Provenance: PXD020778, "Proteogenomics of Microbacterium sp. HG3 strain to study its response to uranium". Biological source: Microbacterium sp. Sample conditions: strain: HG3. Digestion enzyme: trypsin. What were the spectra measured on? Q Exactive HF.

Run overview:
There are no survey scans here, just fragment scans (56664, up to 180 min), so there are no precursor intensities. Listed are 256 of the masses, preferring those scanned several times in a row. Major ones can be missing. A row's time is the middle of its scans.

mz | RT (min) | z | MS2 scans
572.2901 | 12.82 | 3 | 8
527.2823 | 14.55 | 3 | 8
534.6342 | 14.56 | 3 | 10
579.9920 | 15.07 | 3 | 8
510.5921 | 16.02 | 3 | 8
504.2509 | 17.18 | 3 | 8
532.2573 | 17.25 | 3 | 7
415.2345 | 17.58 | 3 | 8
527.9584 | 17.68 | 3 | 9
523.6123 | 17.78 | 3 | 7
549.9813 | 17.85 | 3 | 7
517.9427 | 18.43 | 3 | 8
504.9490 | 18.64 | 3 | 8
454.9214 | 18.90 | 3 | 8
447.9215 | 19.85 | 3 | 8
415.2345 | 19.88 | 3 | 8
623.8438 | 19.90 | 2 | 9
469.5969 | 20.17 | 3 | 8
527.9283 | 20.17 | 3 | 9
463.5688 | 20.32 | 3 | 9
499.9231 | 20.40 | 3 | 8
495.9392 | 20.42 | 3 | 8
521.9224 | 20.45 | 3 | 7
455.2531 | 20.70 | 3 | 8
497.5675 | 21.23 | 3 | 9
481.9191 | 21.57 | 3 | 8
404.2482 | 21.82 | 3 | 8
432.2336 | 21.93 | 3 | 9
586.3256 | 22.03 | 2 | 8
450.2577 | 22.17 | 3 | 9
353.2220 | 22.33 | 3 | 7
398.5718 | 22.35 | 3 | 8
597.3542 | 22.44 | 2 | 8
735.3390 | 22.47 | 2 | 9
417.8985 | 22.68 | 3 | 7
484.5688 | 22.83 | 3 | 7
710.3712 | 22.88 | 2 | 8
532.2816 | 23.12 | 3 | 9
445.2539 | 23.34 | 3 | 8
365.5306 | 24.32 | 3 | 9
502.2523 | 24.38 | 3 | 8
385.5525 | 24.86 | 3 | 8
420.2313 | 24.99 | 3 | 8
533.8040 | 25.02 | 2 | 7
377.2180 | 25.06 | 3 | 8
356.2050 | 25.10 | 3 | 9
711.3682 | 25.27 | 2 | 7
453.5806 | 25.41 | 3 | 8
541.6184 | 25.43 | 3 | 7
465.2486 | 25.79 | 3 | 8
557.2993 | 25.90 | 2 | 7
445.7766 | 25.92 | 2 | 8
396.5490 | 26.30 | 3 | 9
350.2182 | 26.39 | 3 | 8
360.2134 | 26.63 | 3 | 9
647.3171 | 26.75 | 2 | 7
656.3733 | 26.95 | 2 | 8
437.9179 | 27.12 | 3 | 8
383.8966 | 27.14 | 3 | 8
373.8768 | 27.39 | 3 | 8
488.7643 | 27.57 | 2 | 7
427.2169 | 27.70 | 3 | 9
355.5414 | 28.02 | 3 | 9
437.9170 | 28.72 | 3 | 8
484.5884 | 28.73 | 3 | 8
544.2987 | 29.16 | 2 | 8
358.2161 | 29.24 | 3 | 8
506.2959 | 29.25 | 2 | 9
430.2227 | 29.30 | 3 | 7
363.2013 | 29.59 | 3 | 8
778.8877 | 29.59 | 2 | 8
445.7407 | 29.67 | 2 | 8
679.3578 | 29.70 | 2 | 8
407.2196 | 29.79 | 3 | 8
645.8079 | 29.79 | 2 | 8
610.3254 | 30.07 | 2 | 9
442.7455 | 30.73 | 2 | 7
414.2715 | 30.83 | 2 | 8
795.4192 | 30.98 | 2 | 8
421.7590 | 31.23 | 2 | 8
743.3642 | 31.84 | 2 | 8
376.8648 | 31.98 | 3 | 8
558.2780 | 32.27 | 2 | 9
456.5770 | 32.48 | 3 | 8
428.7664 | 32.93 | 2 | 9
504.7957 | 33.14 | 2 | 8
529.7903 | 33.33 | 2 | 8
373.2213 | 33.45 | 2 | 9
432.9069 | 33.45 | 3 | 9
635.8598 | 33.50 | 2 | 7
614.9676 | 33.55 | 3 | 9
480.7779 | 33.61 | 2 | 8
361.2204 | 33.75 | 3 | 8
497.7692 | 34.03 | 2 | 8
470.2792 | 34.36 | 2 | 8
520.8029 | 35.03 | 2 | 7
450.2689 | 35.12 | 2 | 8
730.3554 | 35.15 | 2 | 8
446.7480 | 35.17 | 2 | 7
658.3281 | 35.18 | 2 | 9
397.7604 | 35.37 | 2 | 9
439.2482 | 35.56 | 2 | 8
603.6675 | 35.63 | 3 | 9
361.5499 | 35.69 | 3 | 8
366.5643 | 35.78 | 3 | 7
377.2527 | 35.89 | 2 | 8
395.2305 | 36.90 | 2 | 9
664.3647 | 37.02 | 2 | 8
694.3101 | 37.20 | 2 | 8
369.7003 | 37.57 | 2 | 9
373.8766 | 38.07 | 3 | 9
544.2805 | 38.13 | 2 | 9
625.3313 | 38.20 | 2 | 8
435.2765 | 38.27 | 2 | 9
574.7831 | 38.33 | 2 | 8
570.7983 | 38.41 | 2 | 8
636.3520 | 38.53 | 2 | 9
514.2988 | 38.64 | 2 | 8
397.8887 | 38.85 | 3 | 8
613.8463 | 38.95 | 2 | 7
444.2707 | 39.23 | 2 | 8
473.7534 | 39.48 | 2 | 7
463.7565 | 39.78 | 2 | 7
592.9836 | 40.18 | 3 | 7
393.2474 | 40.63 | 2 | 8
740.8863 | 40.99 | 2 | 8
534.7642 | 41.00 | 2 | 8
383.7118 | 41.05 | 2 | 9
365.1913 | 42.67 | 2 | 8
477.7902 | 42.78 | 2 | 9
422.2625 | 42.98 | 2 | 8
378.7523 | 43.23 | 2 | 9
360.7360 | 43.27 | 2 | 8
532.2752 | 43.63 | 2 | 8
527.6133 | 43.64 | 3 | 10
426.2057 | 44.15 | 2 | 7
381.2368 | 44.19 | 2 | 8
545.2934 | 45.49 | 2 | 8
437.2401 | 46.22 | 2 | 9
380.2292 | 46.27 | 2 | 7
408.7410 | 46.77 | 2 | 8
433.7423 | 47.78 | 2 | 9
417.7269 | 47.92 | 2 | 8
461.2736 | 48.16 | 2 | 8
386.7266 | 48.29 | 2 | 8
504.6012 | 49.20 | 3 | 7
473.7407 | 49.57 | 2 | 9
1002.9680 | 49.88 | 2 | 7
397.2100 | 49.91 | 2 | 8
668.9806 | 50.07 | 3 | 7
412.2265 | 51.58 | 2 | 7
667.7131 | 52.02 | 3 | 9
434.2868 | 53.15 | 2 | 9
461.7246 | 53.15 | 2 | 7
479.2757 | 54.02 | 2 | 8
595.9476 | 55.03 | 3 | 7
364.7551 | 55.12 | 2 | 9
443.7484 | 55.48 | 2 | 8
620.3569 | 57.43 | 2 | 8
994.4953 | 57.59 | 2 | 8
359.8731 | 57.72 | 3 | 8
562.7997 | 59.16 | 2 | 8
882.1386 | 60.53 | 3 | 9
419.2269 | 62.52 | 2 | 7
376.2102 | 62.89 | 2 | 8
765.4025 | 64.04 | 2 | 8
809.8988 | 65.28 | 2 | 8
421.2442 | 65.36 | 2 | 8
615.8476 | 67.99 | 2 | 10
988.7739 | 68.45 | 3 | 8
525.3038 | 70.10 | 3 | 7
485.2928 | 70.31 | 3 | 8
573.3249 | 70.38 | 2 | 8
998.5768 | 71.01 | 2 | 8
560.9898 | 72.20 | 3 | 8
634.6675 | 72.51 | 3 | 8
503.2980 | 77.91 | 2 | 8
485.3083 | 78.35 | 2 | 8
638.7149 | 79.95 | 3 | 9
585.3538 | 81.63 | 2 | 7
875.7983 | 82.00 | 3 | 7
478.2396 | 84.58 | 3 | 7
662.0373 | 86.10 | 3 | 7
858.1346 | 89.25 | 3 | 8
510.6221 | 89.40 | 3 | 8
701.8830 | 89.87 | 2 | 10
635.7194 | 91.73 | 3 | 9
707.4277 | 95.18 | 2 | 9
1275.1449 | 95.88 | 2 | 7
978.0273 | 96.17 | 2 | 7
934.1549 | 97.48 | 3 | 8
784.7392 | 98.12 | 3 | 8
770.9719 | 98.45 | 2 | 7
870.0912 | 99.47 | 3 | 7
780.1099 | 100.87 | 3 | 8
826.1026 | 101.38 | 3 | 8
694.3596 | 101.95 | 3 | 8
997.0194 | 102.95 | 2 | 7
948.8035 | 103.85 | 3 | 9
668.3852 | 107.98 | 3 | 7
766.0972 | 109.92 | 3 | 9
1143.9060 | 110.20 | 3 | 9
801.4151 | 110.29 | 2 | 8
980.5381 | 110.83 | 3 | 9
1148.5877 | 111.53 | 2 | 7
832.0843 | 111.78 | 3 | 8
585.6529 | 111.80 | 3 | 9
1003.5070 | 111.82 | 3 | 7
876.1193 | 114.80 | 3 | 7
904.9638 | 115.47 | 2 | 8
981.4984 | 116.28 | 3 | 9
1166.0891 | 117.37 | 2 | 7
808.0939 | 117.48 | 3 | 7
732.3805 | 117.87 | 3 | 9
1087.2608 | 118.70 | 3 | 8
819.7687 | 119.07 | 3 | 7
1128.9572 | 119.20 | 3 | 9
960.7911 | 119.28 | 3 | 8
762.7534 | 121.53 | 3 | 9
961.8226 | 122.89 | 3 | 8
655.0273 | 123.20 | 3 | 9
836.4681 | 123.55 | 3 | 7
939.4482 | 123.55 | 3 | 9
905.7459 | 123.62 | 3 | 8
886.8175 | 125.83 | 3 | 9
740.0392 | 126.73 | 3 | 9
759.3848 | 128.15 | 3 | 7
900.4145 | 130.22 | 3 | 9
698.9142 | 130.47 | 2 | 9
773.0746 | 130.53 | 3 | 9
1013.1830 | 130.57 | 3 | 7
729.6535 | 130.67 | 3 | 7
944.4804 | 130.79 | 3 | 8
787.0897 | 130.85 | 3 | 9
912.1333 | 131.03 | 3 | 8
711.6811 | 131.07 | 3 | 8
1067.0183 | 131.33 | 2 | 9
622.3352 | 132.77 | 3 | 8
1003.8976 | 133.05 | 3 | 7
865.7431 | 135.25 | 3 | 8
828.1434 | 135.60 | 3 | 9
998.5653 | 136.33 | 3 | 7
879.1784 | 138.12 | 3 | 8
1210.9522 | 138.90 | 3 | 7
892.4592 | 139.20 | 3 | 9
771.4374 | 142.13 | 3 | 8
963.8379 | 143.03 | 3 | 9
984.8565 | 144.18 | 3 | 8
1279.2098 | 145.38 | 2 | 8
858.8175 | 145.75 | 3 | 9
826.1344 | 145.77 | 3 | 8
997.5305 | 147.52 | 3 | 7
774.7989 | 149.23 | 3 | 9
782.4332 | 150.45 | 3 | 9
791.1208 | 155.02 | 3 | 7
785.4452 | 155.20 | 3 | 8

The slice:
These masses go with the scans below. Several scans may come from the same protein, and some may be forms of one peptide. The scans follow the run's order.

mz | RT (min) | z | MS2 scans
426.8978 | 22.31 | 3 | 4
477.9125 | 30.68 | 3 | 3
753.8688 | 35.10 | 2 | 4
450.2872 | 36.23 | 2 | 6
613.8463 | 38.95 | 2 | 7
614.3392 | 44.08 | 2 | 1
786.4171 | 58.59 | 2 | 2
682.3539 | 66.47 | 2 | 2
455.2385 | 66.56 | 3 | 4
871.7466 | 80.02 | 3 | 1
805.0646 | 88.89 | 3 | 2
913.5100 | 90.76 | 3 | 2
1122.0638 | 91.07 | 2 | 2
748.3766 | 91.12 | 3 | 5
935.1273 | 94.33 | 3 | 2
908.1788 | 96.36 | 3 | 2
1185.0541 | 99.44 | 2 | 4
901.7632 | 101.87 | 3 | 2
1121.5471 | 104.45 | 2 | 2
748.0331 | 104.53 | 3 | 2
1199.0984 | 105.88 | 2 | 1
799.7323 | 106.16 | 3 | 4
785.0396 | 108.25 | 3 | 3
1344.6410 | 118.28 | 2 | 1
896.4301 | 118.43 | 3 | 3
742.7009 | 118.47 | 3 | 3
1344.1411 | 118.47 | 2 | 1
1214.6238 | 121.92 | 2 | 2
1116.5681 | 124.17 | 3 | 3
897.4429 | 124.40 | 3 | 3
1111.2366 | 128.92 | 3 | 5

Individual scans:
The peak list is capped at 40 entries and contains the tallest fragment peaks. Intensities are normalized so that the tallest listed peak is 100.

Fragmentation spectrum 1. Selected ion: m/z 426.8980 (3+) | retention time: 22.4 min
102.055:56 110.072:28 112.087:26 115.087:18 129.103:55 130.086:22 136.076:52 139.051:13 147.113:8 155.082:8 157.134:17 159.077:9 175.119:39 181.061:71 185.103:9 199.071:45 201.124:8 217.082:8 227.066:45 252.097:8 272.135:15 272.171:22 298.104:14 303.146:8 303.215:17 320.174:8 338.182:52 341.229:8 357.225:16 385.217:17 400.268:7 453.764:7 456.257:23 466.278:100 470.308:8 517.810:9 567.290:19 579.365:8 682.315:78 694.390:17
Candidate peptides:
  EDALRDIYRK: 99%
Annotated peaks: [(466.278, "y3"), (682.315, "b6-18"), (102.055, "a1"), (129.103, "y1-18"), (136.076, "Imm-Y"), (227.066, "b2-18"), (112.087, "Imm-R-17"), (456.257, "internal DALR"), (130.086, "y1-17"), (567.290, "b5-18"), (303.215, "y2"), (694.390, "y5"), (385.217, "internal LRD"), (272.135, "internal RD"), (298.104, "b3-18"), (517.810, "y8^2"), (147.113, "y1"), (320.174, "internal YR"), (579.365, "y4"), (341.229, "internal ALR"), (217.082, "a2")]

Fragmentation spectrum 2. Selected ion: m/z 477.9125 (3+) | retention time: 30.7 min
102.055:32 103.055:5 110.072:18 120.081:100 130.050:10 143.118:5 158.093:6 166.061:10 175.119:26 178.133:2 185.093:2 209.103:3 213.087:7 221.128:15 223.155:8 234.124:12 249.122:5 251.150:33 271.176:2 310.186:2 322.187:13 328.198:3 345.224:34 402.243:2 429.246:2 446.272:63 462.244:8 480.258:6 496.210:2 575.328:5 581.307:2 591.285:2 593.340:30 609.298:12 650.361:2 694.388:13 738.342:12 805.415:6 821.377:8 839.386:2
Candidate peptides:
  LHAGTEETFTGIR: 99%
Annotated peaks: [(120.081, "Imm-F"), (446.272, "y4"), (345.224, "y3"), (251.150, "b2"), (102.055, "Imm-E"), (593.340, "y5"), (175.119, "y1"), (110.072, "Imm-H"), (221.128, "internal TF-28"), (322.187, "b3"), (694.388, "y6"), (738.342, "b7"), (609.298, "b6"), (462.244, "b5-18"), (821.377, "b8-18"), (223.155, "a2"), (158.093, "y1-17"), (805.415, "y7-18"), (480.258, "b5"), (575.328, "y5-18"), (249.122, "internal TF"), (209.103, "internal HA"), (328.198, "y3-17"), (839.386, "b8"), (581.307, "a6"), (271.176, "y2-17"), (429.246, "y4-17")]

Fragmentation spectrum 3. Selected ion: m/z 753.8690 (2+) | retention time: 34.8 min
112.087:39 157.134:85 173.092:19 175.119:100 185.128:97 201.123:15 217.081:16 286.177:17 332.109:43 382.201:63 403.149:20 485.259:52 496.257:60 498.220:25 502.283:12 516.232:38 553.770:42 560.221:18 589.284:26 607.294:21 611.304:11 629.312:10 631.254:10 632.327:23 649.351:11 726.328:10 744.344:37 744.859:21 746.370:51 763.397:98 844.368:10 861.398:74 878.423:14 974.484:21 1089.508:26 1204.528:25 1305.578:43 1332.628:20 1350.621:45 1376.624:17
Candidate peptides:
  LATDDIDNFGNRR: 99%
Annotated peaks: [(175.119, "y1"), (763.397, "y6"), (185.128, "b2"), (157.134, "a2"), (861.398, "y7-17"), (382.201, "y6^2"), (496.257, "y8^2"), (485.259, "y4-17"), (746.370, "y6-17"), (332.109, "internal TDD"), (1305.578, "y11-17"), (553.770, "y9^2"), (112.087, "Imm-R-17"), (516.232, "b5"), (744.344, "b7"), (1089.508, "y9-17"), (1204.528, "y10-17"), (498.220, "b5-18"), (632.327, "y5-17"), (744.859, "precursor-18^2"), (974.484, "y8-17"), (403.149, "internal ATDD"), (1332.628, "b12"), (173.092, "internal AT"), (1376.624, "y12-17"), (286.177, "b3"), (217.081, "internal TD"), (878.423, "y7"), (502.283, "y4"), (611.304, "b6-18"), (649.351, "y5"), (629.312, "b6"), (726.328, "b7-18")]

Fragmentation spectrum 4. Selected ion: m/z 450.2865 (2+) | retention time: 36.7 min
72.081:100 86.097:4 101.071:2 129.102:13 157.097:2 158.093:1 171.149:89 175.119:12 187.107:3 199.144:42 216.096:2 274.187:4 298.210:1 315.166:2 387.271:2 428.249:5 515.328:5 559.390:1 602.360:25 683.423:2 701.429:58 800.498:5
Candidate peptides:
  VVVSQLVR: 99%
Annotated peaks: [(72.081, "Imm-V"), (171.149, "a2"), (701.429, "y6"), (199.144, "b2"), (602.360, "y5"), (175.119, "y1"), (428.249, "internal VSQL"), (800.498, "y7"), (515.328, "y4"), (86.097, "Imm-L/I"), (274.187, "y2"), (187.107, "internal VS"), (387.271, "y3"), (101.071, "Imm-Q"), (216.096, "internal SQ"), (315.166, "internal VSQ"), (683.423, "y6-18"), (298.210, "b3"), (158.093, "y1-17")]

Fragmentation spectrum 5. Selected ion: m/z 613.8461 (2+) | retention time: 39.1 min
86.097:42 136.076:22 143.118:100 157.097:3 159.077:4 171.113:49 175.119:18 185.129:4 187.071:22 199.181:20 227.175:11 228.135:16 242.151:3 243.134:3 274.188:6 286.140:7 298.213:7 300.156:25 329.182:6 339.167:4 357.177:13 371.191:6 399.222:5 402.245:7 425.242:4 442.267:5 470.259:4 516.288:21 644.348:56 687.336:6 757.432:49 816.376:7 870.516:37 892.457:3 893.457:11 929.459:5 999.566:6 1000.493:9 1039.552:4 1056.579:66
Candidate peptides:
  AVGELIQNQVR: 99%
Annotated peaks: [(143.118, "a2"), (1056.579, "y9"), (644.348, "y5"), (171.113, "b2"), (757.432, "y6"), (86.097, "Imm-L/I"), (870.516, "y7"), (300.156, "internal GEL"), (187.071, "internal GE"), (516.288, "y4"), (199.181, "internal LI-28"), (175.119, "y1"), (228.135, "b3"), (357.177, "b4"), (227.175, "internal LI"), (402.245, "y3"), (286.140, "internal VGE"), (999.566, "y8"), (274.188, "y2"), (329.182, "a4"), (442.267, "a5"), (399.222, "internal VGEL"), (470.259, "b5"), (339.167, "b4-18"), (159.077, "internal GE-28"), (1039.552, "y9-17"), (243.134, "internal EL"), (157.097, "internal VG"), (242.151, "internal IQ")]

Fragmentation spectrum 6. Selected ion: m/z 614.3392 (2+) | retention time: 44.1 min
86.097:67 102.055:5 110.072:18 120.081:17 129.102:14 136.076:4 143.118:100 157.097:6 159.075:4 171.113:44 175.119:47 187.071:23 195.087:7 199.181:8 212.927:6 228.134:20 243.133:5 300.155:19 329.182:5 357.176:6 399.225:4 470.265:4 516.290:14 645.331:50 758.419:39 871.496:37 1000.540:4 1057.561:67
Relative to scan 5, the neutral mass is about 0.99 Da heavier. Recurring here: that scan's b2, b3, b4, b5, y1 and y4. Moved by the same mass: scan 5's y5 to 645.331, y6 to 758.419, y7 to 871.496, y8 to 1000.540, y9 to 1057.561.
Candidate peptides:
  AVGELIQ[Deamidated]NQVR: 95%
Annotated peaks: [(143.118, "a2"), (86.097, "Imm-L/I"), (1057.561, "y9"), (645.331, "y5"), (175.119, "y1"), (171.113, "b2"), (758.419, "y6"), (871.496, "y7"), (187.071, "internal GE"), (228.134, "b3"), (300.155, "internal GEL"), (129.102, "internal VG-28"), (516.290, "y4"), (157.097, "internal VG"), (357.176, "b4"), (329.182, "a4"), (243.133, "internal EL"), (102.055, "Imm-E"), (1000.540, "y8"), (470.265, "b5"), (159.075, "internal GE-28"), (399.225, "internal VGEL")]

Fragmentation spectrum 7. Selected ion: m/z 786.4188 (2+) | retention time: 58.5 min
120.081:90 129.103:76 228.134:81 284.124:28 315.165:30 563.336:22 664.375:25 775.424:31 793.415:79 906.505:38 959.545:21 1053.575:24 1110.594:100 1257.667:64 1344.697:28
Candidate peptides:
  INSFGFIETPYRK: 99%
Annotated peaks: [(1110.594, "y9"), (120.081, "Imm-F"), (228.134, "b2"), (793.415, "y6"), (129.103, "y1-18"), (1257.667, "y10"), (906.505, "y7"), (315.165, "b3"), (1344.697, "y11"), (664.375, "y5"), (1053.575, "y8"), (563.336, "y4")]

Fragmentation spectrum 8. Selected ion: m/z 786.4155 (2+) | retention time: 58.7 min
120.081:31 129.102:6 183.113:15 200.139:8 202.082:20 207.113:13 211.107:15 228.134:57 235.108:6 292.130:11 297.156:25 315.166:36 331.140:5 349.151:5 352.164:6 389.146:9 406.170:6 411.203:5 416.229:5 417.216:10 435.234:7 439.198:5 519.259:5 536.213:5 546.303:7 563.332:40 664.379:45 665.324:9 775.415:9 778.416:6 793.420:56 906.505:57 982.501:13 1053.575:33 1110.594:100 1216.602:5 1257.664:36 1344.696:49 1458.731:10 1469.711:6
Same precursor as scan 7 and at about the same time. Recurring here: scan 7's y4, y5, y6, y7, y8, y9, y10 and y11.
Candidate peptides:
  INSFGFIETPYRK: 99%
Annotated peaks: [(1110.594, "y9"), (906.505, "y7"), (228.134, "b2"), (793.420, "y6"), (1344.696, "y11"), (664.379, "y5"), (563.332, "y4"), (1257.664, "y10"), (315.166, "b3"), (1053.575, "y8"), (120.081, "Imm-F"), (297.156, "b3-18"), (202.082, "internal NS"), (211.107, "b2-17"), (207.113, "internal SF-28"), (292.130, "internal SFG"), (1458.731, "y12"), (775.415, "y6-18"), (200.139, "a2"), (546.303, "y4-17"), (235.108, "internal SF"), (352.164, "internal FGF"), (406.170, "internal NSFG"), (129.102, "y1-18"), (439.198, "internal SFGF"), (349.151, "internal NSF"), (331.140, "internal NSF-18"), (519.259, "b5")]

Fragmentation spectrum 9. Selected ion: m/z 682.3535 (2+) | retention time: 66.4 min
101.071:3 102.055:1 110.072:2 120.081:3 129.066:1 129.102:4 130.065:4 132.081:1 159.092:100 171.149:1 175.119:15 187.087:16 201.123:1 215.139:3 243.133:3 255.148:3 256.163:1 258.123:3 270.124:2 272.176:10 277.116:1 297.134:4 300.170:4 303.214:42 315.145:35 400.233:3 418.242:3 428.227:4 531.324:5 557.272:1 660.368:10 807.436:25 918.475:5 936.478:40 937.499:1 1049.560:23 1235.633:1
Candidate peptides:
  GAWLEFEIDKR: 99%
Annotated peaks: [(159.092, "Imm-W"), (303.214, "y2"), (936.478, "y7"), (315.145, "b3"), (807.436, "y6"), (1049.560, "y8"), (175.119, "y1"), (660.368, "y5"), (272.176, "internal WL-28"), (531.324, "y4"), (918.475, "y7-18"), (428.227, "b4"), (297.134, "b3-18"), (300.170, "internal WL"), (120.081, "Imm-F"), (215.139, "internal LE-28"), (418.242, "y3"), (101.071, "a2"), (243.133, "internal LE"), (258.123, "internal AW"), (400.233, "y3-18"), (557.272, "b5"), (1235.633, "y9"), (277.116, "internal EF"), (102.055, "Imm-E"), (129.066, "b2")]

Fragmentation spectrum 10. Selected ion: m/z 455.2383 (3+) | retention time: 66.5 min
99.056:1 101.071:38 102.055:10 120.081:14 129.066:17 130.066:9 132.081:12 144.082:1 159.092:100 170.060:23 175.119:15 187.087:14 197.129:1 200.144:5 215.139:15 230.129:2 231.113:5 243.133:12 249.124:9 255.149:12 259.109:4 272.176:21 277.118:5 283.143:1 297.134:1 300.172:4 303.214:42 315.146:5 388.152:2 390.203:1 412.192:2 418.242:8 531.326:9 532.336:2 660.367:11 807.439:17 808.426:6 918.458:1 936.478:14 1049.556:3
Same neutral mass as scan 9, at another charge and at about the same time. Recurring here: that scan's y1, y2, y3, y4, y5, y6, y7 and y8.
Candidate peptides:
  GAWLEFEIDKR: 99%
Annotated peaks: [(159.092, "Imm-W"), (303.214, "y2"), (101.071, "a2"), (272.176, "internal WL-28"), (807.439, "y6"), (129.066, "b2"), (215.139, "internal LE-28"), (175.119, "y1"), (936.478, "y7"), (120.081, "Imm-F"), (243.133, "internal LE"), (660.367, "y5"), (102.055, "Imm-E"), (531.326, "y4"), (249.124, "internal EF-28"), (418.242, "y3"), (277.118, "internal EF"), (315.146, "b3"), (300.172, "internal WL"), (259.109, "internal EF-18"), (1049.556, "y8"), (297.134, "b3-18"), (390.203, "internal LEF")]

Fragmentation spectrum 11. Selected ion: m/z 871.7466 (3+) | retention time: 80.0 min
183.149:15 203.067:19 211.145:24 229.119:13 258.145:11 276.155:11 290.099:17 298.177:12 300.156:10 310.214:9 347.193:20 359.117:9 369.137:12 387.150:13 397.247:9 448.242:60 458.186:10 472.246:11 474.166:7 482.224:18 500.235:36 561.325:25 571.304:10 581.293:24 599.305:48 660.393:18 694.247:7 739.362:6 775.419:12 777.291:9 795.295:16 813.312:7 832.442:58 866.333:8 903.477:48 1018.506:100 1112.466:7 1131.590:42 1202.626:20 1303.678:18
Candidate peptides:
  SDSPLVGTGM[Oxidation]EGYTAIDAGDVITAEK: 50%
  SDSPLVGTGM[Oxidation]EGYTAIDAGDVLTAEK: 50%
The I/L forms fit the peaks equally well.
Annotated peaks, taking the likeliest candidate: [(1018.506, "y10"), (448.242, "y4"), (832.442, "y8"), (599.305, "b6"), (903.477, "y9"), (1131.590, "y11"), (500.235, "b5"), (561.325, "y5"), (581.293, "b6-18"), (211.145, "internal PL"), (347.193, "y3"), (1202.626, "y12"), (203.067, "b2"), (1303.678, "y13"), (660.393, "y6"), (482.224, "b5-18"), (290.099, "b3"), (183.149, "internal PL-28"), (387.150, "b4"), (229.119, "internal ID"), (775.419, "y7"), (298.177, "internal SPL"), (369.137, "b4-18"), (276.155, "y2"), (258.145, "y2-18"), (300.156, "internal AID"), (310.214, "internal PLV"), (397.247, "internal SPLV"), (739.362, "b8-18")]

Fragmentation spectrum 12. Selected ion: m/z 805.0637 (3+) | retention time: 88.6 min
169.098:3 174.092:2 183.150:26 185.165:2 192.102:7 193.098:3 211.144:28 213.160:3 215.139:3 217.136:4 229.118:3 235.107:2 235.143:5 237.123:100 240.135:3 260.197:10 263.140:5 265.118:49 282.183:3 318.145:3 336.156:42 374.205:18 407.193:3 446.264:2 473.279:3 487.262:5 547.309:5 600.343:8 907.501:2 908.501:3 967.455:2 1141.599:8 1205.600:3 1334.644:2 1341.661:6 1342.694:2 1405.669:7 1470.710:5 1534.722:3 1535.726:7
Candidate peptides:
  TYAAPLYVEAEFM[Oxidation]NHLTGEIK: 99%
Annotated peaks: [(237.123, "a2"), (265.118, "b2"), (336.156, "b3"), (211.144, "internal PL"), (183.150, "internal PL-28"), (374.205, "internal PLY"), (260.197, "y2"), (1141.599, "y10-64"), (1405.669, "y12"), (547.309, "y5"), (235.143, "internal YV-28"), (263.140, "internal YV"), (215.139, "internal LT"), (169.098, "internal AP"), (282.183, "internal APL"), (318.145, "b3-18"), (240.135, "internal AAP"), (229.118, "internal VE"), (1534.722, "y13"), (473.279, "internal PLYV"), (407.193, "b4"), (1205.600, "y10"), (446.264, "y4"), (1334.644, "y11"), (235.107, "internal YA")]

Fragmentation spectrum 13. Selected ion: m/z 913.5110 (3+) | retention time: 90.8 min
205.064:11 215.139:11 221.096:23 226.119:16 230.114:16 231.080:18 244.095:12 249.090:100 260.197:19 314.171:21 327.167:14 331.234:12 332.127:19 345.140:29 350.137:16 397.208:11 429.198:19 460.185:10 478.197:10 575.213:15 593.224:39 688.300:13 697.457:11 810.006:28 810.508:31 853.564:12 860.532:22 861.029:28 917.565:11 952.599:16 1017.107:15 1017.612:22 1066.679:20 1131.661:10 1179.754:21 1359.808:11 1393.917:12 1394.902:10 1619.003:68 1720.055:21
Candidate peptides:
  M[Oxidation]TTQDIEAITPQTLINVRPVVAAIK: 99%
Annotated peaks: [(249.090, "b2"), (1619.003, "y15"), (593.224, "b5"), (810.508, "y15^2 isotope"), (345.140, "internal TQD"), (861.029, "y16^2 isotope"), (810.006, "y15^2"), (221.096, "a2"), (1017.612, "y19^2 isotope"), (860.532, "y16^2"), (1179.754, "y11"), (1720.055, "y16"), (314.171, "internal IEA"), (1066.679, "y10"), (332.127, "b3-18"), (260.197, "y2"), (429.198, "internal DIEA"), (231.080, "b2-18"), (230.114, "internal TQ"), (952.599, "y18^2"), (350.137, "b3"), (226.119, "internal PQ"), (575.213, "b5-18"), (1017.107, "y19^2"), (327.167, "internal TPQ"), (688.300, "b6-18"), (331.234, "y3"), (853.564, "y8"), (244.095, "internal QD"), (215.139, "internal IT"), (697.457, "y7"), (460.185, "b4-18"), (478.197, "b4")]

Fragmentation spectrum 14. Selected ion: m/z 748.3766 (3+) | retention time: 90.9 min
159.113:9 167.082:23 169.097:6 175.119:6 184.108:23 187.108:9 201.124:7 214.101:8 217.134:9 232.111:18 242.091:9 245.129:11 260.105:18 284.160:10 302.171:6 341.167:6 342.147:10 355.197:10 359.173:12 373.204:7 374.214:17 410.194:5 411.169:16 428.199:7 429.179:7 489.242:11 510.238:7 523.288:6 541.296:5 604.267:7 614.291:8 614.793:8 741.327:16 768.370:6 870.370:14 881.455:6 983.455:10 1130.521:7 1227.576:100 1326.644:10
Candidate peptides:
  QMVSVATSLVPFLEHDDAQR: 99%
Annotated peaks: [(1227.576, "y10"), (232.111, "a2"), (260.105, "b2"), (374.214, "y3"), (741.327, "y6"), (870.370, "y7"), (359.173, "b3"), (245.129, "internal PF"), (489.242, "y4"), (284.160, "internal TSL-18"), (342.147, "b3-17"), (983.455, "y8"), (1326.644, "y11"), (217.134, "internal PF-28"), (159.113, "internal VS-28"), (187.108, "internal VS"), (614.793, "y10^2 isotope"), (614.291, "y10^2"), (201.124, "internal SL"), (428.199, "b4-18"), (1130.521, "y9"), (429.179, "b4-17"), (604.267, "y5"), (341.167, "b3-18"), (302.171, "internal TSL"), (175.119, "y1"), (169.097, "internal VS-18")]

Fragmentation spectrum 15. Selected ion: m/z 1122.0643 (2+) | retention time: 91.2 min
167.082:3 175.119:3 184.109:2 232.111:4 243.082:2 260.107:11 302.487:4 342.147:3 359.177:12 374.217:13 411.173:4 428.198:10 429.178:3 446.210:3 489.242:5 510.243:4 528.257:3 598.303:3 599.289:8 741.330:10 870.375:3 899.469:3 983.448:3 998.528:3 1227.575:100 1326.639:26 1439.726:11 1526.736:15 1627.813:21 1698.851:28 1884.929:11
Same neutral mass as scan 14, at another charge and at about the same time. The peaks in common include scan 14's y1, y3, y4, y6, y7, y8, y10 and y11.
Candidate peptides:
  QMVSVATSLVPFLEHDDAQR: 99%
Annotated peaks: [(1227.575, "y10"), (1698.851, "y15"), (1326.639, "y11"), (1627.813, "y14"), (1526.736, "y13"), (374.217, "y3"), (359.177, "b3"), (260.107, "b2"), (1884.929, "y17"), (1439.726, "y12"), (428.198, "b4-18"), (741.330, "y6"), (599.289, "b6-17"), (489.242, "y4"), (232.111, "a2"), (342.147, "b3-17"), (870.375, "y7"), (528.257, "b5-17"), (175.119, "y1"), (899.469, "y16^2"), (983.448, "y8"), (429.178, "b4-17"), (446.210, "b4"), (998.528, "b10-18"), (598.303, "b6-18"), (243.082, "b2-17")]

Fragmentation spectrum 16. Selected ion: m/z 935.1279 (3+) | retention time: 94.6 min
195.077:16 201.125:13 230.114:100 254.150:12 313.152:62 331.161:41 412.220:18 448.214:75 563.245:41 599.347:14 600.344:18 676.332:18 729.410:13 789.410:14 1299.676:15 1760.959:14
Candidate peptides:
  TQTVFMGDFPLQTDKGTFIIN[Deamidated]GSER: 90%
Annotated peaks: [(230.114, "b2"), (448.214, "y4"), (313.152, "b3-18"), (331.161, "b3"), (563.245, "y5"), (412.220, "b4-18"), (676.332, "y6"), (789.410, "y7"), (201.125, "internal TV")]

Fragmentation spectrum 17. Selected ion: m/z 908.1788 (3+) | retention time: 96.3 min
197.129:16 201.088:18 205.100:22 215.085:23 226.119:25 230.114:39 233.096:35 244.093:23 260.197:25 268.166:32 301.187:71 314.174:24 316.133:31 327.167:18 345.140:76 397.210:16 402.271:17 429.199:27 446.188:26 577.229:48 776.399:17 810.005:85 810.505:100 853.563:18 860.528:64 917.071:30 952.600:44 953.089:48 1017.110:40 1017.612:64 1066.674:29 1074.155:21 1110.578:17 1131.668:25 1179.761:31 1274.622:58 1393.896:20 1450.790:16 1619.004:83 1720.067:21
Against scan 13, this peptide measures about 16.00 Da lighter. Shared peaks include scan 13's y2, y8, y10, y11, y15, y15^2, y16^2 and y19^2. Moved by the same mass: scan 13's b2 to 233.096, b5 to 577.229.
Candidate peptides:
  MTTQDIEAITPQTLINVRPVVAAIK: 99%
Annotated peaks: [(810.505, "y15^2 isotope"), (810.005, "y15^2"), (1619.004, "y15"), (345.140, "internal TQD"), (1017.612, "y19^2 isotope"), (860.528, "y16^2"), (577.229, "b5"), (1017.110, "y19^2"), (230.114, "internal TQ"), (233.096, "b2"), (316.133, "b3-18"), (1179.761, "y11"), (917.071, "y17^2"), (1066.674, "y10"), (429.199, "internal DIEA"), (446.188, "internal TTQD"), (260.197, "y2"), (226.119, "internal PQ"), (314.174, "internal IEA"), (244.093, "internal QD"), (215.085, "b2-18"), (205.100, "a2"), (1393.896, "y13"), (327.167, "internal TPQ"), (853.563, "y8"), (201.088, "internal EA"), (402.271, "y4"), (197.129, "internal PV")]

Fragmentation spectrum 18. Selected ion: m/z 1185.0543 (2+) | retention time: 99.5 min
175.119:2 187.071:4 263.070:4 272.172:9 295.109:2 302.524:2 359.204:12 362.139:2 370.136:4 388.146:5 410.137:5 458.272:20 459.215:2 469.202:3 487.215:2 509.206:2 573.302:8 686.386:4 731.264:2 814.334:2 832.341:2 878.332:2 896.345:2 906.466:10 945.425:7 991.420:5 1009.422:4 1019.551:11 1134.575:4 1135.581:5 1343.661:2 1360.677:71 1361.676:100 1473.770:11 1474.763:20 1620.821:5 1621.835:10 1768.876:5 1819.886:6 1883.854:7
Candidate peptides:
  GGSGEVDM[Oxidation]FLPEDIGYIDVSPR: 99%
Annotated peaks: [(1361.676, "y12 isotope"), (1360.677, "y12"), (458.272, "y4"), (359.204, "y3"), (1019.551, "y9"), (1473.770, "y13"), (906.466, "y8"), (272.172, "y2"), (573.302, "y5"), (945.425, "b10-64"), (1135.581, "y10 isotope"), (991.420, "b10-18"), (388.146, "b5"), (1620.821, "y14"), (410.137, "internal DM[Oxidation]F"), (187.071, "internal GE"), (686.386, "y6"), (1009.422, "b10"), (1134.575, "y10"), (263.070, "internal DM[Oxidation]"), (370.136, "b5-18"), (469.202, "b6-18"), (175.119, "y1"), (362.139, "internal VDM[Oxidation]"), (896.345, "b9"), (487.215, "b6"), (1343.661, "y12-17"), (731.264, "b8-18"), (878.332, "b9-18"), (832.341, "b9-64"), (509.206, "internal VDM[Oxidation]F"), (295.109, "internal M[Oxidation]F")]

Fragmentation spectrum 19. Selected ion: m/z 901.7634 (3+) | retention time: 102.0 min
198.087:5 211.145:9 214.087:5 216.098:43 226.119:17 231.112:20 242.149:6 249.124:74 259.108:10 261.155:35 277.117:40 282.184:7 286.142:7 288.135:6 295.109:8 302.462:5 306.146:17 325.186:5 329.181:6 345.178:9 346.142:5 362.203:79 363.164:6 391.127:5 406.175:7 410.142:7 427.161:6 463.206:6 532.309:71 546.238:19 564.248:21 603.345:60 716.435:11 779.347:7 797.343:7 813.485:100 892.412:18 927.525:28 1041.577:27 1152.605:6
Candidate peptides:
  EFFGTSQLSQFM[Oxidation]DQNNPLAGLTNK: 90%
Annotated peaks: [(813.485, "y8"), (362.203, "y3"), (249.124, "a2"), (532.309, "y5"), (603.345, "y6"), (216.098, "internal SQ"), (277.117, "b2"), (261.155, "y2"), (927.525, "y9"), (1041.577, "y10"), (564.248, "b5-18"), (892.412, "b8-18"), (306.146, "internal FGT"), (716.435, "y7"), (259.108, "b2-18"), (211.145, "internal PL"), (345.178, "y3-17"), (295.109, "internal FM[Oxidation]"), (282.184, "internal PLA"), (797.343, "b7"), (406.175, "b3-18"), (329.181, "internal SQL"), (1152.605, "y11-17"), (242.149, "internal QL"), (288.135, "internal FGT-18"), (363.164, "internal SQF"), (325.186, "internal NPL"), (391.127, "internal M[Oxidation]DQ"), (198.087, "internal SQ-18")]

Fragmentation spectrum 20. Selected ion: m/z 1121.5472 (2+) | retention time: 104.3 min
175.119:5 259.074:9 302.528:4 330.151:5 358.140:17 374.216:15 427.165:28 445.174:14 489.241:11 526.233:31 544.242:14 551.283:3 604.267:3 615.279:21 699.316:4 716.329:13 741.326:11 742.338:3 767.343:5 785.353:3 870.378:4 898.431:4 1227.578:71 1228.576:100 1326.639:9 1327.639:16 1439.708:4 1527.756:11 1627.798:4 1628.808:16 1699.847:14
Against scan 14, this peptide measures about 1.03 Da lighter. Recurring here: that scan's y1, y3, y4, y5, y6, y7, y10 and y11. Moved by the same mass: scan 14's b2 to 259.074, b3 to 358.140.
Candidate peptides:
  [Gln->pyro-Glu]-QM[Oxidation]VSVATSLVPFLEHDDAQR: 99%
Annotated peaks: [(1228.576, "y10 isotope"), (1227.578, "y10"), (526.233, "b5-18"), (427.165, "b4-18"), (615.279, "b6"), (358.140, "b3"), (374.216, "y3"), (445.174, "b4"), (544.242, "b5"), (716.329, "b7"), (489.241, "y4"), (741.326, "y6"), (259.074, "b2"), (1326.639, "y11"), (175.119, "y1"), (330.151, "a3"), (1627.798, "y14"), (870.378, "y7"), (1439.708, "y12"), (898.431, "b9-18"), (785.353, "b8-18"), (551.283, "b6-64"), (604.267, "y5")]

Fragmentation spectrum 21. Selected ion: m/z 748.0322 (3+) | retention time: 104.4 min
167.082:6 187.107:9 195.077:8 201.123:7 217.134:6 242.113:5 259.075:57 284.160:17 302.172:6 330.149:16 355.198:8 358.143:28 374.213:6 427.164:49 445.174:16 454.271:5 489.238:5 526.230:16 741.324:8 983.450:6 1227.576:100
The same neutral mass as scan 20, in a different charge state and at about the same time. The peaks in common include scan 20's b2, b3, b4, y3, y4, y6 and y10.
Candidate peptides:
  [Gln->pyro-Glu]-QM[Oxidation]VSVATSLVPFLEHDDAQR: 90%
Annotated peaks: [(1227.576, "y10"), (259.075, "b2"), (427.164, "b4-18"), (358.143, "b3"), (284.160, "internal TSL-18"), (330.149, "a3"), (526.230, "b5-18"), (445.174, "b4"), (187.107, "internal VS"), (741.324, "y6"), (195.077, "b2-64"), (201.123, "internal SL"), (302.172, "internal TSL"), (983.450, "y8"), (374.213, "y3"), (489.238, "y4")]

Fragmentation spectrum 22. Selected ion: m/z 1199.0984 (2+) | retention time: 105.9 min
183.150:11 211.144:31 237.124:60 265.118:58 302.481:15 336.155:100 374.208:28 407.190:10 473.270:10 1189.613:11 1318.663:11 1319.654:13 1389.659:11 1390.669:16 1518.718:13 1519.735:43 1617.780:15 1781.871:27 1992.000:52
Against scan 12, the neutral mass is about 15.99 Da lighter. The peaks in common include that scan's b2, b3 and b4. Moved by the same mass: scan 12's y10 to 1189.613, y11 to 1318.663, y12 to 1389.659, y13 to 1518.718.
Candidate peptides:
  TYAAPLYVEAEFMNHLTGEIK: 90%
Annotated peaks: [(336.155, "b3"), (237.124, "a2"), (265.118, "b2"), (211.144, "internal PL"), (374.208, "internal PLY"), (1390.669, "y12 isotope"), (1617.780, "y14"), (1518.718, "y13"), (1189.613, "y10"), (183.150, "internal PL-28"), (1318.663, "y11"), (1389.659, "y12"), (407.190, "b4")]

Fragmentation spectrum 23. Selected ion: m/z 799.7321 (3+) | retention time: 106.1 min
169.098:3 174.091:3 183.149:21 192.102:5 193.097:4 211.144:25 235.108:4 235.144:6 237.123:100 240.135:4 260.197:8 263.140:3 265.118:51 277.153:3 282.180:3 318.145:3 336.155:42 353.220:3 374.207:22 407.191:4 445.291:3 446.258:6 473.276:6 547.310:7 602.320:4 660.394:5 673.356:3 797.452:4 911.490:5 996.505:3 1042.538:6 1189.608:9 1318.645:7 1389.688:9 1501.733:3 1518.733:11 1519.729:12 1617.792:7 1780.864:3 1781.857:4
Same neutral mass as scan 22, in a different charge state and at about the same time. Shared peaks include that scan's b2, b3, b4, y10, y11, y12, y13 and y14.
Candidate peptides:
  TYAAPLYVEAEFMNHLTGEIK: 99%
Annotated peaks: [(237.123, "a2"), (265.118, "b2"), (336.155, "b3"), (211.144, "internal PL"), (374.207, "internal PLY"), (183.149, "internal PL-28"), (1519.729, "y13 isotope"), (1518.733, "y13"), (1389.688, "y12"), (1189.608, "y10"), (260.197, "y2"), (1617.792, "y14"), (547.310, "y5"), (1318.645, "y11"), (235.144, "internal YV-28"), (473.276, "internal PLYV"), (1042.538, "y9"), (446.258, "y4"), (911.490, "y8"), (660.394, "y6"), (797.452, "y7"), (602.320, "internal PLYVE"), (235.108, "internal YA"), (240.135, "internal AAP"), (407.191, "b4"), (1781.857, "y15 isotope"), (318.145, "b3-18"), (263.140, "internal YV"), (169.098, "internal AP"), (673.356, "internal PLYVEA"), (282.180, "internal APL"), (1780.864, "y15"), (353.220, "internal AAPL"), (277.153, "internal LY")]

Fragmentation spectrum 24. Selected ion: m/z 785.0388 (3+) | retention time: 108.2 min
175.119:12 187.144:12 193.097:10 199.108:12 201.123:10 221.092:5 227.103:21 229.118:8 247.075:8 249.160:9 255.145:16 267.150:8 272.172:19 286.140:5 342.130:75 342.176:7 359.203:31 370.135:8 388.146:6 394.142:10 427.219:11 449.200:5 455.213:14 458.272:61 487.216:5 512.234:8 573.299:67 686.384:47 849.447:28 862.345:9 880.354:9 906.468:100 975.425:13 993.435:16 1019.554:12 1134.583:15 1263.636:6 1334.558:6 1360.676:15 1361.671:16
Compared with scan 18, the neutral mass is about 16.00 Da lighter. The peaks in common include that scan's y3, y4, y5, y6, y8, y9, y10 and y12. Moved by the same mass: scan 18's b9 to 880.354, b10 to 993.435.
Candidate peptides:
  GGSGEVDMFLPEDIGYIDVSPR: 99%
Annotated peaks: [(906.468, "y8"), (342.130, "internal PED"), (573.299, "y5"), (458.272, "y4"), (686.384, "y6"), (359.203, "y3"), (849.447, "y7"), (227.103, "internal PE"), (272.172, "y2"), (255.145, "y2-17"), (993.435, "b10"), (1361.671, "y12 isotope"), (1134.583, "y10"), (1360.676, "y12"), (455.213, "internal LPED"), (975.425, "b10-18"), (175.119, "y1"), (1019.554, "y9"), (199.108, "internal PE-28"), (394.142, "internal DMF"), (201.123, "internal EV-28"), (193.097, "internal GY-28"), (880.354, "b9"), (862.345, "b9-18"), (512.234, "internal PEDIG"), (370.135, "b5-18"), (229.118, "internal EV"), (247.075, "internal DM"), (342.176, "y3-17"), (388.146, "b5"), (1334.558, "b13"), (449.200, "internal DIGY"), (487.216, "b6"), (286.140, "internal GEV"), (221.092, "internal GY")]

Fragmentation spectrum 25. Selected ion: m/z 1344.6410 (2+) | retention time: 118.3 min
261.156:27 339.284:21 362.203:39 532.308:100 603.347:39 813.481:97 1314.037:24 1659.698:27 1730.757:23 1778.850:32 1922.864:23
Candidate peptides:
  EFFGTSQLSQFMDQNN[Deamidated]PLAGLTNK: 35%
  EFFGTSQLSQFMDQN[Deamidated]NPLAGLTNK: 30%
  EFFGTSQLSQ[Deamidated]FMDQNNPLAGLTNK: 10%
  EFFGTSQLSQFMDQNNPLAGLTNK via the M+1 peak: 10%
The extra dalton could be deamidation or an isotope peak.
Annotated peaks, taking the likeliest candidate: [(532.308, "y5"), (813.481, "y8"), (362.203, "y3"), (603.347, "y6"), (1778.850, "y16"), (261.156, "y2")]

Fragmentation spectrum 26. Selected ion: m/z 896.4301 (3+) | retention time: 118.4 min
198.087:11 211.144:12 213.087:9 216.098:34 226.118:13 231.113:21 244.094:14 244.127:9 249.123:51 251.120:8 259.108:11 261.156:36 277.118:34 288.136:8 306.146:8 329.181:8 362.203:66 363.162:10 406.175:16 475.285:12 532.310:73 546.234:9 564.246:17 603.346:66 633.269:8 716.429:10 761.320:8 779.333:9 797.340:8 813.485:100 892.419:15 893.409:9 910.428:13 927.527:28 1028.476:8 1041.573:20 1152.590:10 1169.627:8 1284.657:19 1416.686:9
Relative to scan 19, the neutral mass is about 16.00 Da lighter. Shared peaks include scan 19's y2, y3, y5, y6, y7, y8, y9 and y10.
Candidate peptides:
  EFFGTSQLSQFMDQNNPLAGLTNK: 99%
Annotated peaks: [(813.485, "y8"), (532.310, "y5"), (362.203, "y3"), (603.346, "y6"), (249.123, "a2"), (261.156, "y2"), (216.098, "internal SQ"), (277.118, "b2"), (927.527, "y9"), (1041.573, "y10"), (1284.657, "y12"), (564.246, "b5-18"), (406.175, "b3-18"), (892.419, "b8-18"), (244.094, "internal DQ"), (910.428, "b8"), (211.144, "internal PL"), (475.285, "y4"), (259.108, "b2-18"), (198.087, "internal SQ-18"), (716.429, "y7"), (1152.590, "y11-17"), (779.333, "b7-18"), (244.127, "y2-17"), (893.409, "b8-17"), (797.340, "b7"), (288.136, "internal FGT-18"), (306.146, "internal FGT"), (329.181, "internal SQL"), (1169.627, "y11")]

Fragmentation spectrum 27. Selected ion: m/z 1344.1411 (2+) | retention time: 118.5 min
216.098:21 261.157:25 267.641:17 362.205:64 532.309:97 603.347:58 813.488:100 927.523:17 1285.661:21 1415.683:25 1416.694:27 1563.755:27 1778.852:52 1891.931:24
The same neutral mass as scan 26, at another charge and at about the same time. Shared peaks include that scan's y2, y3, y5, y6, y8 and y9.
Candidate peptides:
  EFFGTSQLSQFMDQNNPLAGLTNK: 90%
Annotated peaks: [(813.488, "y8"), (532.309, "y5"), (362.205, "y3"), (603.347, "y6"), (1416.694, "y13 isotope"), (1415.683, "y13"), (261.157, "y2"), (216.098, "internal SQ"), (927.523, "y9")]

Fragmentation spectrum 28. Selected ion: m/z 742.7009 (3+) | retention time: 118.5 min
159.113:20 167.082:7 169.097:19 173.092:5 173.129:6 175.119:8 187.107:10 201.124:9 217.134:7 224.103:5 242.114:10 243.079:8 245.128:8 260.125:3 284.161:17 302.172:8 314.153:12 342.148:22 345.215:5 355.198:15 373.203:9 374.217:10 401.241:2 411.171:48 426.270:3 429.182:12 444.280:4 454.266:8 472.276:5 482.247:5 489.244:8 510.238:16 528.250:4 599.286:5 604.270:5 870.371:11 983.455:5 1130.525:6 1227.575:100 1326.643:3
Against scan 21, this peptide measures about 15.99 Da lighter. Shared peaks include that scan's y3, y4, y8 and y10. Moved by the same mass: scan 21's b2 to 243.079, b3 to 342.148, b4 to 429.182.
Candidate peptides:
  [Gln->pyro-Glu]-QMVSVATSLVPFLEHDDAQR: 99%
Annotated peaks: [(1227.575, "y10"), (411.171, "b4-18"), (342.148, "b3"), (159.113, "internal VS-28"), (169.097, "internal VS-18"), (284.161, "internal TSL-18"), (510.238, "b5-18"), (314.153, "a3"), (429.182, "b4"), (870.371, "y7"), (242.114, "internal ATS-18"), (374.217, "y3"), (187.107, "internal VS"), (201.124, "internal SL"), (245.128, "y4^2"), (302.172, "internal TSL"), (489.244, "y4"), (243.079, "b2"), (175.119, "y1"), (1130.525, "y9"), (173.129, "internal SL-28"), (983.455, "y8"), (604.270, "y5"), (599.286, "b6"), (173.092, "internal AT"), (528.250, "b5"), (1326.643, "y11"), (260.125, "internal ATS"), (401.241, "internal TSLV")]

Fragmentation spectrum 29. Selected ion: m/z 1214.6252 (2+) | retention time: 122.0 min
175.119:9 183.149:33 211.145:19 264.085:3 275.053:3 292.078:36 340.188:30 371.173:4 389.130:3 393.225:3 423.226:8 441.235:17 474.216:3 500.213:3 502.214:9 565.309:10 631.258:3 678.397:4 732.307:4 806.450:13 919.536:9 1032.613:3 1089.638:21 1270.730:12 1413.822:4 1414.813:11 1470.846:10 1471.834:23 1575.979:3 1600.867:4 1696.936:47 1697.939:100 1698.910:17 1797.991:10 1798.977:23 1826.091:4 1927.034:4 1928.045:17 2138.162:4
Candidate peptides:
  MC[Carbamidomethyl]PIETPEGPNIGLIGALATFAR: 99%
Annotated peaks: [(1696.936, "y17"), (292.078, "b2"), (340.188, "internal PIE"), (1089.638, "y11"), (441.235, "internal PIET"), (806.450, "y8"), (1470.846, "y15"), (1797.991, "y18"), (565.309, "y5"), (175.119, "y1"), (502.214, "b4"), (919.536, "y9"), (1927.034, "y19"), (1413.822, "y14"), (732.307, "b6"), (678.397, "y6"), (371.173, "internal C[Carbamidomethyl]PI"), (393.225, "y3"), (389.130, "b3"), (631.258, "b5"), (1032.613, "y10"), (264.085, "a2")]

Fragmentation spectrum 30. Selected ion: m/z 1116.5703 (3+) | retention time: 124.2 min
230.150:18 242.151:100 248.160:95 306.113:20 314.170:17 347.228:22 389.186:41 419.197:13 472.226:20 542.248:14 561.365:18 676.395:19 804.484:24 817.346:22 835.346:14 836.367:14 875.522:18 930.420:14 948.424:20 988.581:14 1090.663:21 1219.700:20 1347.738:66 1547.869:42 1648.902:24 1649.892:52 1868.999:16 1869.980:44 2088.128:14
Candidate peptides:
  ALGM[Oxidation]TSEEILAEFAGYTSIEETLAKDTIVTK: 90%
Annotated peaks: [(242.151, "b3"), (248.160, "y2"), (1347.738, "y12"), (1547.869, "y14"), (389.186, "b4"), (1648.902, "y15"), (804.484, "y7"), (347.228, "y3"), (817.346, "b8-18"), (948.424, "b9"), (306.113, "internal GM[Oxidation]T"), (472.226, "b5-18"), (676.395, "y6"), (875.522, "y8"), (230.150, "y2-18"), (561.365, "y5"), (314.170, "internal LAE"), (1868.999, "y17"), (835.346, "b8"), (930.420, "b9-18"), (419.197, "internal LGM[Oxidation]T")]

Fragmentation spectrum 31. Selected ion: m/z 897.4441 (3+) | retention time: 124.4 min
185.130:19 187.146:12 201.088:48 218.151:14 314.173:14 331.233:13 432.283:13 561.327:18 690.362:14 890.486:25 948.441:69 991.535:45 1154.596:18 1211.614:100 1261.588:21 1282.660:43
Against scan 30, this peptide measures about 657.38 Da lighter. Recurring here: that scan's b9. Moved by the same mass: that scan's y12 to 690.362 (y6 here), y14 to 890.486 (y8 here), y15 to 991.535 (y9 here), y17 to 1211.614 (y11 here).
Candidate peptides:
  ALGM[Oxidation]TSEEILAEFAGYTSIEETLAK: 99%
Annotated peaks: [(1211.614, "y11"), (948.441, "b9"), (201.088, "internal AE"), (991.535, "y9"), (1282.660, "y12"), (890.486, "y8"), (1261.588, "b12"), (185.130, "b2"), (1154.596, "y10"), (561.327, "y5"), (218.151, "y2"), (314.173, "internal LAE"), (690.362, "y6"), (432.283, "y4"), (331.233, "y3")]

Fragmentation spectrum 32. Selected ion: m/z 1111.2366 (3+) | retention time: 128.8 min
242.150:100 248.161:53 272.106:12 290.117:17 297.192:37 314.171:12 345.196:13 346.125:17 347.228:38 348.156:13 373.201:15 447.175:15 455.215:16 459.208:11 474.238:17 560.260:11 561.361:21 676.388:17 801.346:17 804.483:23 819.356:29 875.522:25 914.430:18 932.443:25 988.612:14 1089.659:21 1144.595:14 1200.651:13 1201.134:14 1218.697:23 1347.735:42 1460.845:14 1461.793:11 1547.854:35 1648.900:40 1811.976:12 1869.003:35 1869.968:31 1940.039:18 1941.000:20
Relative to scan 30, this peptide measures about 16.00 Da lighter. The peaks in common include scan 30's y5, y6, y7, y8, y12, y14, y15 and y17. Shifted by that mass: scan 30's b8 to 819.356, b9 to 932.443.
Candidate peptides:
  ALGMTSEEILAEFAGYTSIEETLAKDTIVTK: 99%
Annotated peaks: [(242.150, "b3"), (248.161, "y2"), (1347.735, "y12"), (1648.900, "y15"), (347.228, "y3"), (1869.003, "y17"), (1547.854, "y14"), (819.356, "b8"), (875.522, "y8"), (932.443, "b9"), (804.483, "y7"), (1218.697, "y11"), (561.361, "y5"), (1089.659, "y10"), (1940.039, "y18"), (914.430, "b9-18"), (474.238, "b5"), (290.117, "internal GMT"), (676.388, "y6"), (801.346, "b8-18"), (346.125, "internal SEE"), (447.175, "internal TSEE"), (988.612, "y9"), (348.156, "internal AEF"), (314.171, "internal LAE"), (272.106, "internal GMT-18"), (1811.976, "y16"), (459.208, "internal SEEI")]

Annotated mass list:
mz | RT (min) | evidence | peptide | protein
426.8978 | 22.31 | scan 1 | EDALRDIYRK | DNA-directed RNA polymerase subunit beta (A0ACD4B8C8)
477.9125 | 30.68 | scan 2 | LHAGTEETFTGIR | DNA-directed RNA polymerase subunit beta (A0ACD4B8C8)
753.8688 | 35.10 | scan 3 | LATDDIDNFGNRR | DNA-directed RNA polymerase subunit beta (A0ACD4B8C8)
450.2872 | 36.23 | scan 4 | VVVSQLVR | DNA-directed RNA polymerase subunit beta (A0ACD4B8C8)
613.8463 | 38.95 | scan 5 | AVGELIQNQVR | DNA-directed RNA polymerase subunit beta (A0ACD4B8C8)
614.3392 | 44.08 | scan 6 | AVGELIQ[Deamidated]NQVR | DNA-directed RNA polymerase subunit beta (A0ACD4B8C8)
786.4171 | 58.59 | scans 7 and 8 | INSFGFIETPYRK | DNA-directed RNA polymerase subunit beta (A0ACD4B8C8)
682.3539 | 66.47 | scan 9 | GAWLEFEIDKR | DNA-directed RNA polymerase subunit beta (A0ACD4B8C8)
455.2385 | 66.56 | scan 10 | GAWLEFEIDKR | DNA-directed RNA polymerase subunit beta (A0ACD4B8C8)
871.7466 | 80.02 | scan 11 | SDSPLVGTGM[Oxidation]EGYTAIDAGDVITAEK (I or L uncertain) | DNA-directed RNA polymerase subunit beta (A0ACD4B8C8)
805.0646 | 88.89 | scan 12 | TYAAPLYVEAEFM[Oxidation]NHLTGEIK | DNA-directed RNA polymerase subunit beta (A0ACD4B8C8)
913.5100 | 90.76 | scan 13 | M[Oxidation]TTQDIEAITPQTLINVRPVVAAIK | DNA-directed RNA polymerase subunit beta (A0ACD4B8C8)
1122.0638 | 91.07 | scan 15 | QMVSVATSLVPFLEHDDAQR | DNA-directed RNA polymerase subunit beta (A0ACD4B8C8)
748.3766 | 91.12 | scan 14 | QMVSVATSLVPFLEHDDAQR | DNA-directed RNA polymerase subunit beta (A0ACD4B8C8)
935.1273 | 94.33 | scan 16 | TQTVFMGDFPLQTDKGTFIIN[Deamidated]GSER | DNA-directed RNA polymerase subunit beta (A0ACD4B8C8)
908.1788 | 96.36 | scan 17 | MTTQDIEAITPQTLINVRPVVAAIK | DNA-directed RNA polymerase subunit beta (A0ACD4B8C8)
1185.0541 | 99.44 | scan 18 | GGSGEVDM[Oxidation]FLPEDIGYIDVSPR | DNA-directed RNA polymerase subunit beta (A0ACD4B8C8)
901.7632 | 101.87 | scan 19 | EFFGTSQLSQFM[Oxidation]DQNNPLAGLTNK | DNA-directed RNA polymerase subunit beta (A0ACD4B8C8)
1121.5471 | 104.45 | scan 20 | [Gln->pyro-Glu]-QM[Oxidation]VSVATSLVPFLEHDDAQR | DNA-directed RNA polymerase subunit beta (A0ACD4B8C8)
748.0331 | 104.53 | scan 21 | [Gln->pyro-Glu]-QM[Oxidation]VSVATSLVPFLEHDDAQR | DNA-directed RNA polymerase subunit beta (A0ACD4B8C8)
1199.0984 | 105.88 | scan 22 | TYAAPLYVEAEFMNHLTGEIK | DNA-directed RNA polymerase subunit beta (A0ACD4B8C8)
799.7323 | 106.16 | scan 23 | TYAAPLYVEAEFMNHLTGEIK | DNA-directed RNA polymerase subunit beta (A0ACD4B8C8)
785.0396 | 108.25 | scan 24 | GGSGEVDMFLPEDIGYIDVSPR | DNA-directed RNA polymerase subunit beta (A0ACD4B8C8)
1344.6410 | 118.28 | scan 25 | EFFGTSQLSQFMDQNN[Deamidated]PLAGLTNK (only a guess) | DNA-directed RNA polymerase subunit beta (A0ACD4B8C8), if the peptide is right
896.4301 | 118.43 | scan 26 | EFFGTSQLSQFMDQNNPLAGLTNK | DNA-directed RNA polymerase subunit beta (A0ACD4B8C8)
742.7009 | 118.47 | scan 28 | [Gln->pyro-Glu]-QMVSVATSLVPFLEHDDAQR | DNA-directed RNA polymerase subunit beta (A0ACD4B8C8)
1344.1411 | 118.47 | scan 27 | EFFGTSQLSQFMDQNNPLAGLTNK | DNA-directed RNA polymerase subunit beta (A0ACD4B8C8)
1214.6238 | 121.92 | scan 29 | MC[Carbamidomethyl]PIETPEGPNIGLIGALATFAR | DNA-directed RNA polymerase subunit beta (A0ACD4B8C8)
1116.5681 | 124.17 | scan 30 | ALGM[Oxidation]TSEEILAEFAGYTSIEETLAKDTIVTK | DNA-directed RNA polymerase subunit beta (A0ACD4B8C8)
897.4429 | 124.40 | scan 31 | ALGM[Oxidation]TSEEILAEFAGYTSIEETLAK | DNA-directed RNA polymerase subunit beta (A0ACD4B8C8)
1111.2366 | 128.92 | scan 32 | ALGMTSEEILAEFAGYTSIEETLAKDTIVTK | DNA-directed RNA polymerase subunit beta (A0ACD4B8C8)

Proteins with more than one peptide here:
- Scans 1, 2, 3, 4, 5, 6, 7, 8, 9, 10, 11, 12, 13, 14, 15, 16, 17, 18, 19, 20, 21, 22, 23, 24, 26, 27, 28, 29, 30, 31 and 32: 17 peptides of DNA-directed RNA polymerase subunit beta (NMQ05_03935, A0ACD4B8C8, Microbacterium maritypicum). These scans cover residues 116-169, 197-207, 228-268, 334-346, 355-367, 370-380, 394-442, 473-508, 555-596 and 613-638 of its 1167 residues. Scan 25 may belong here too.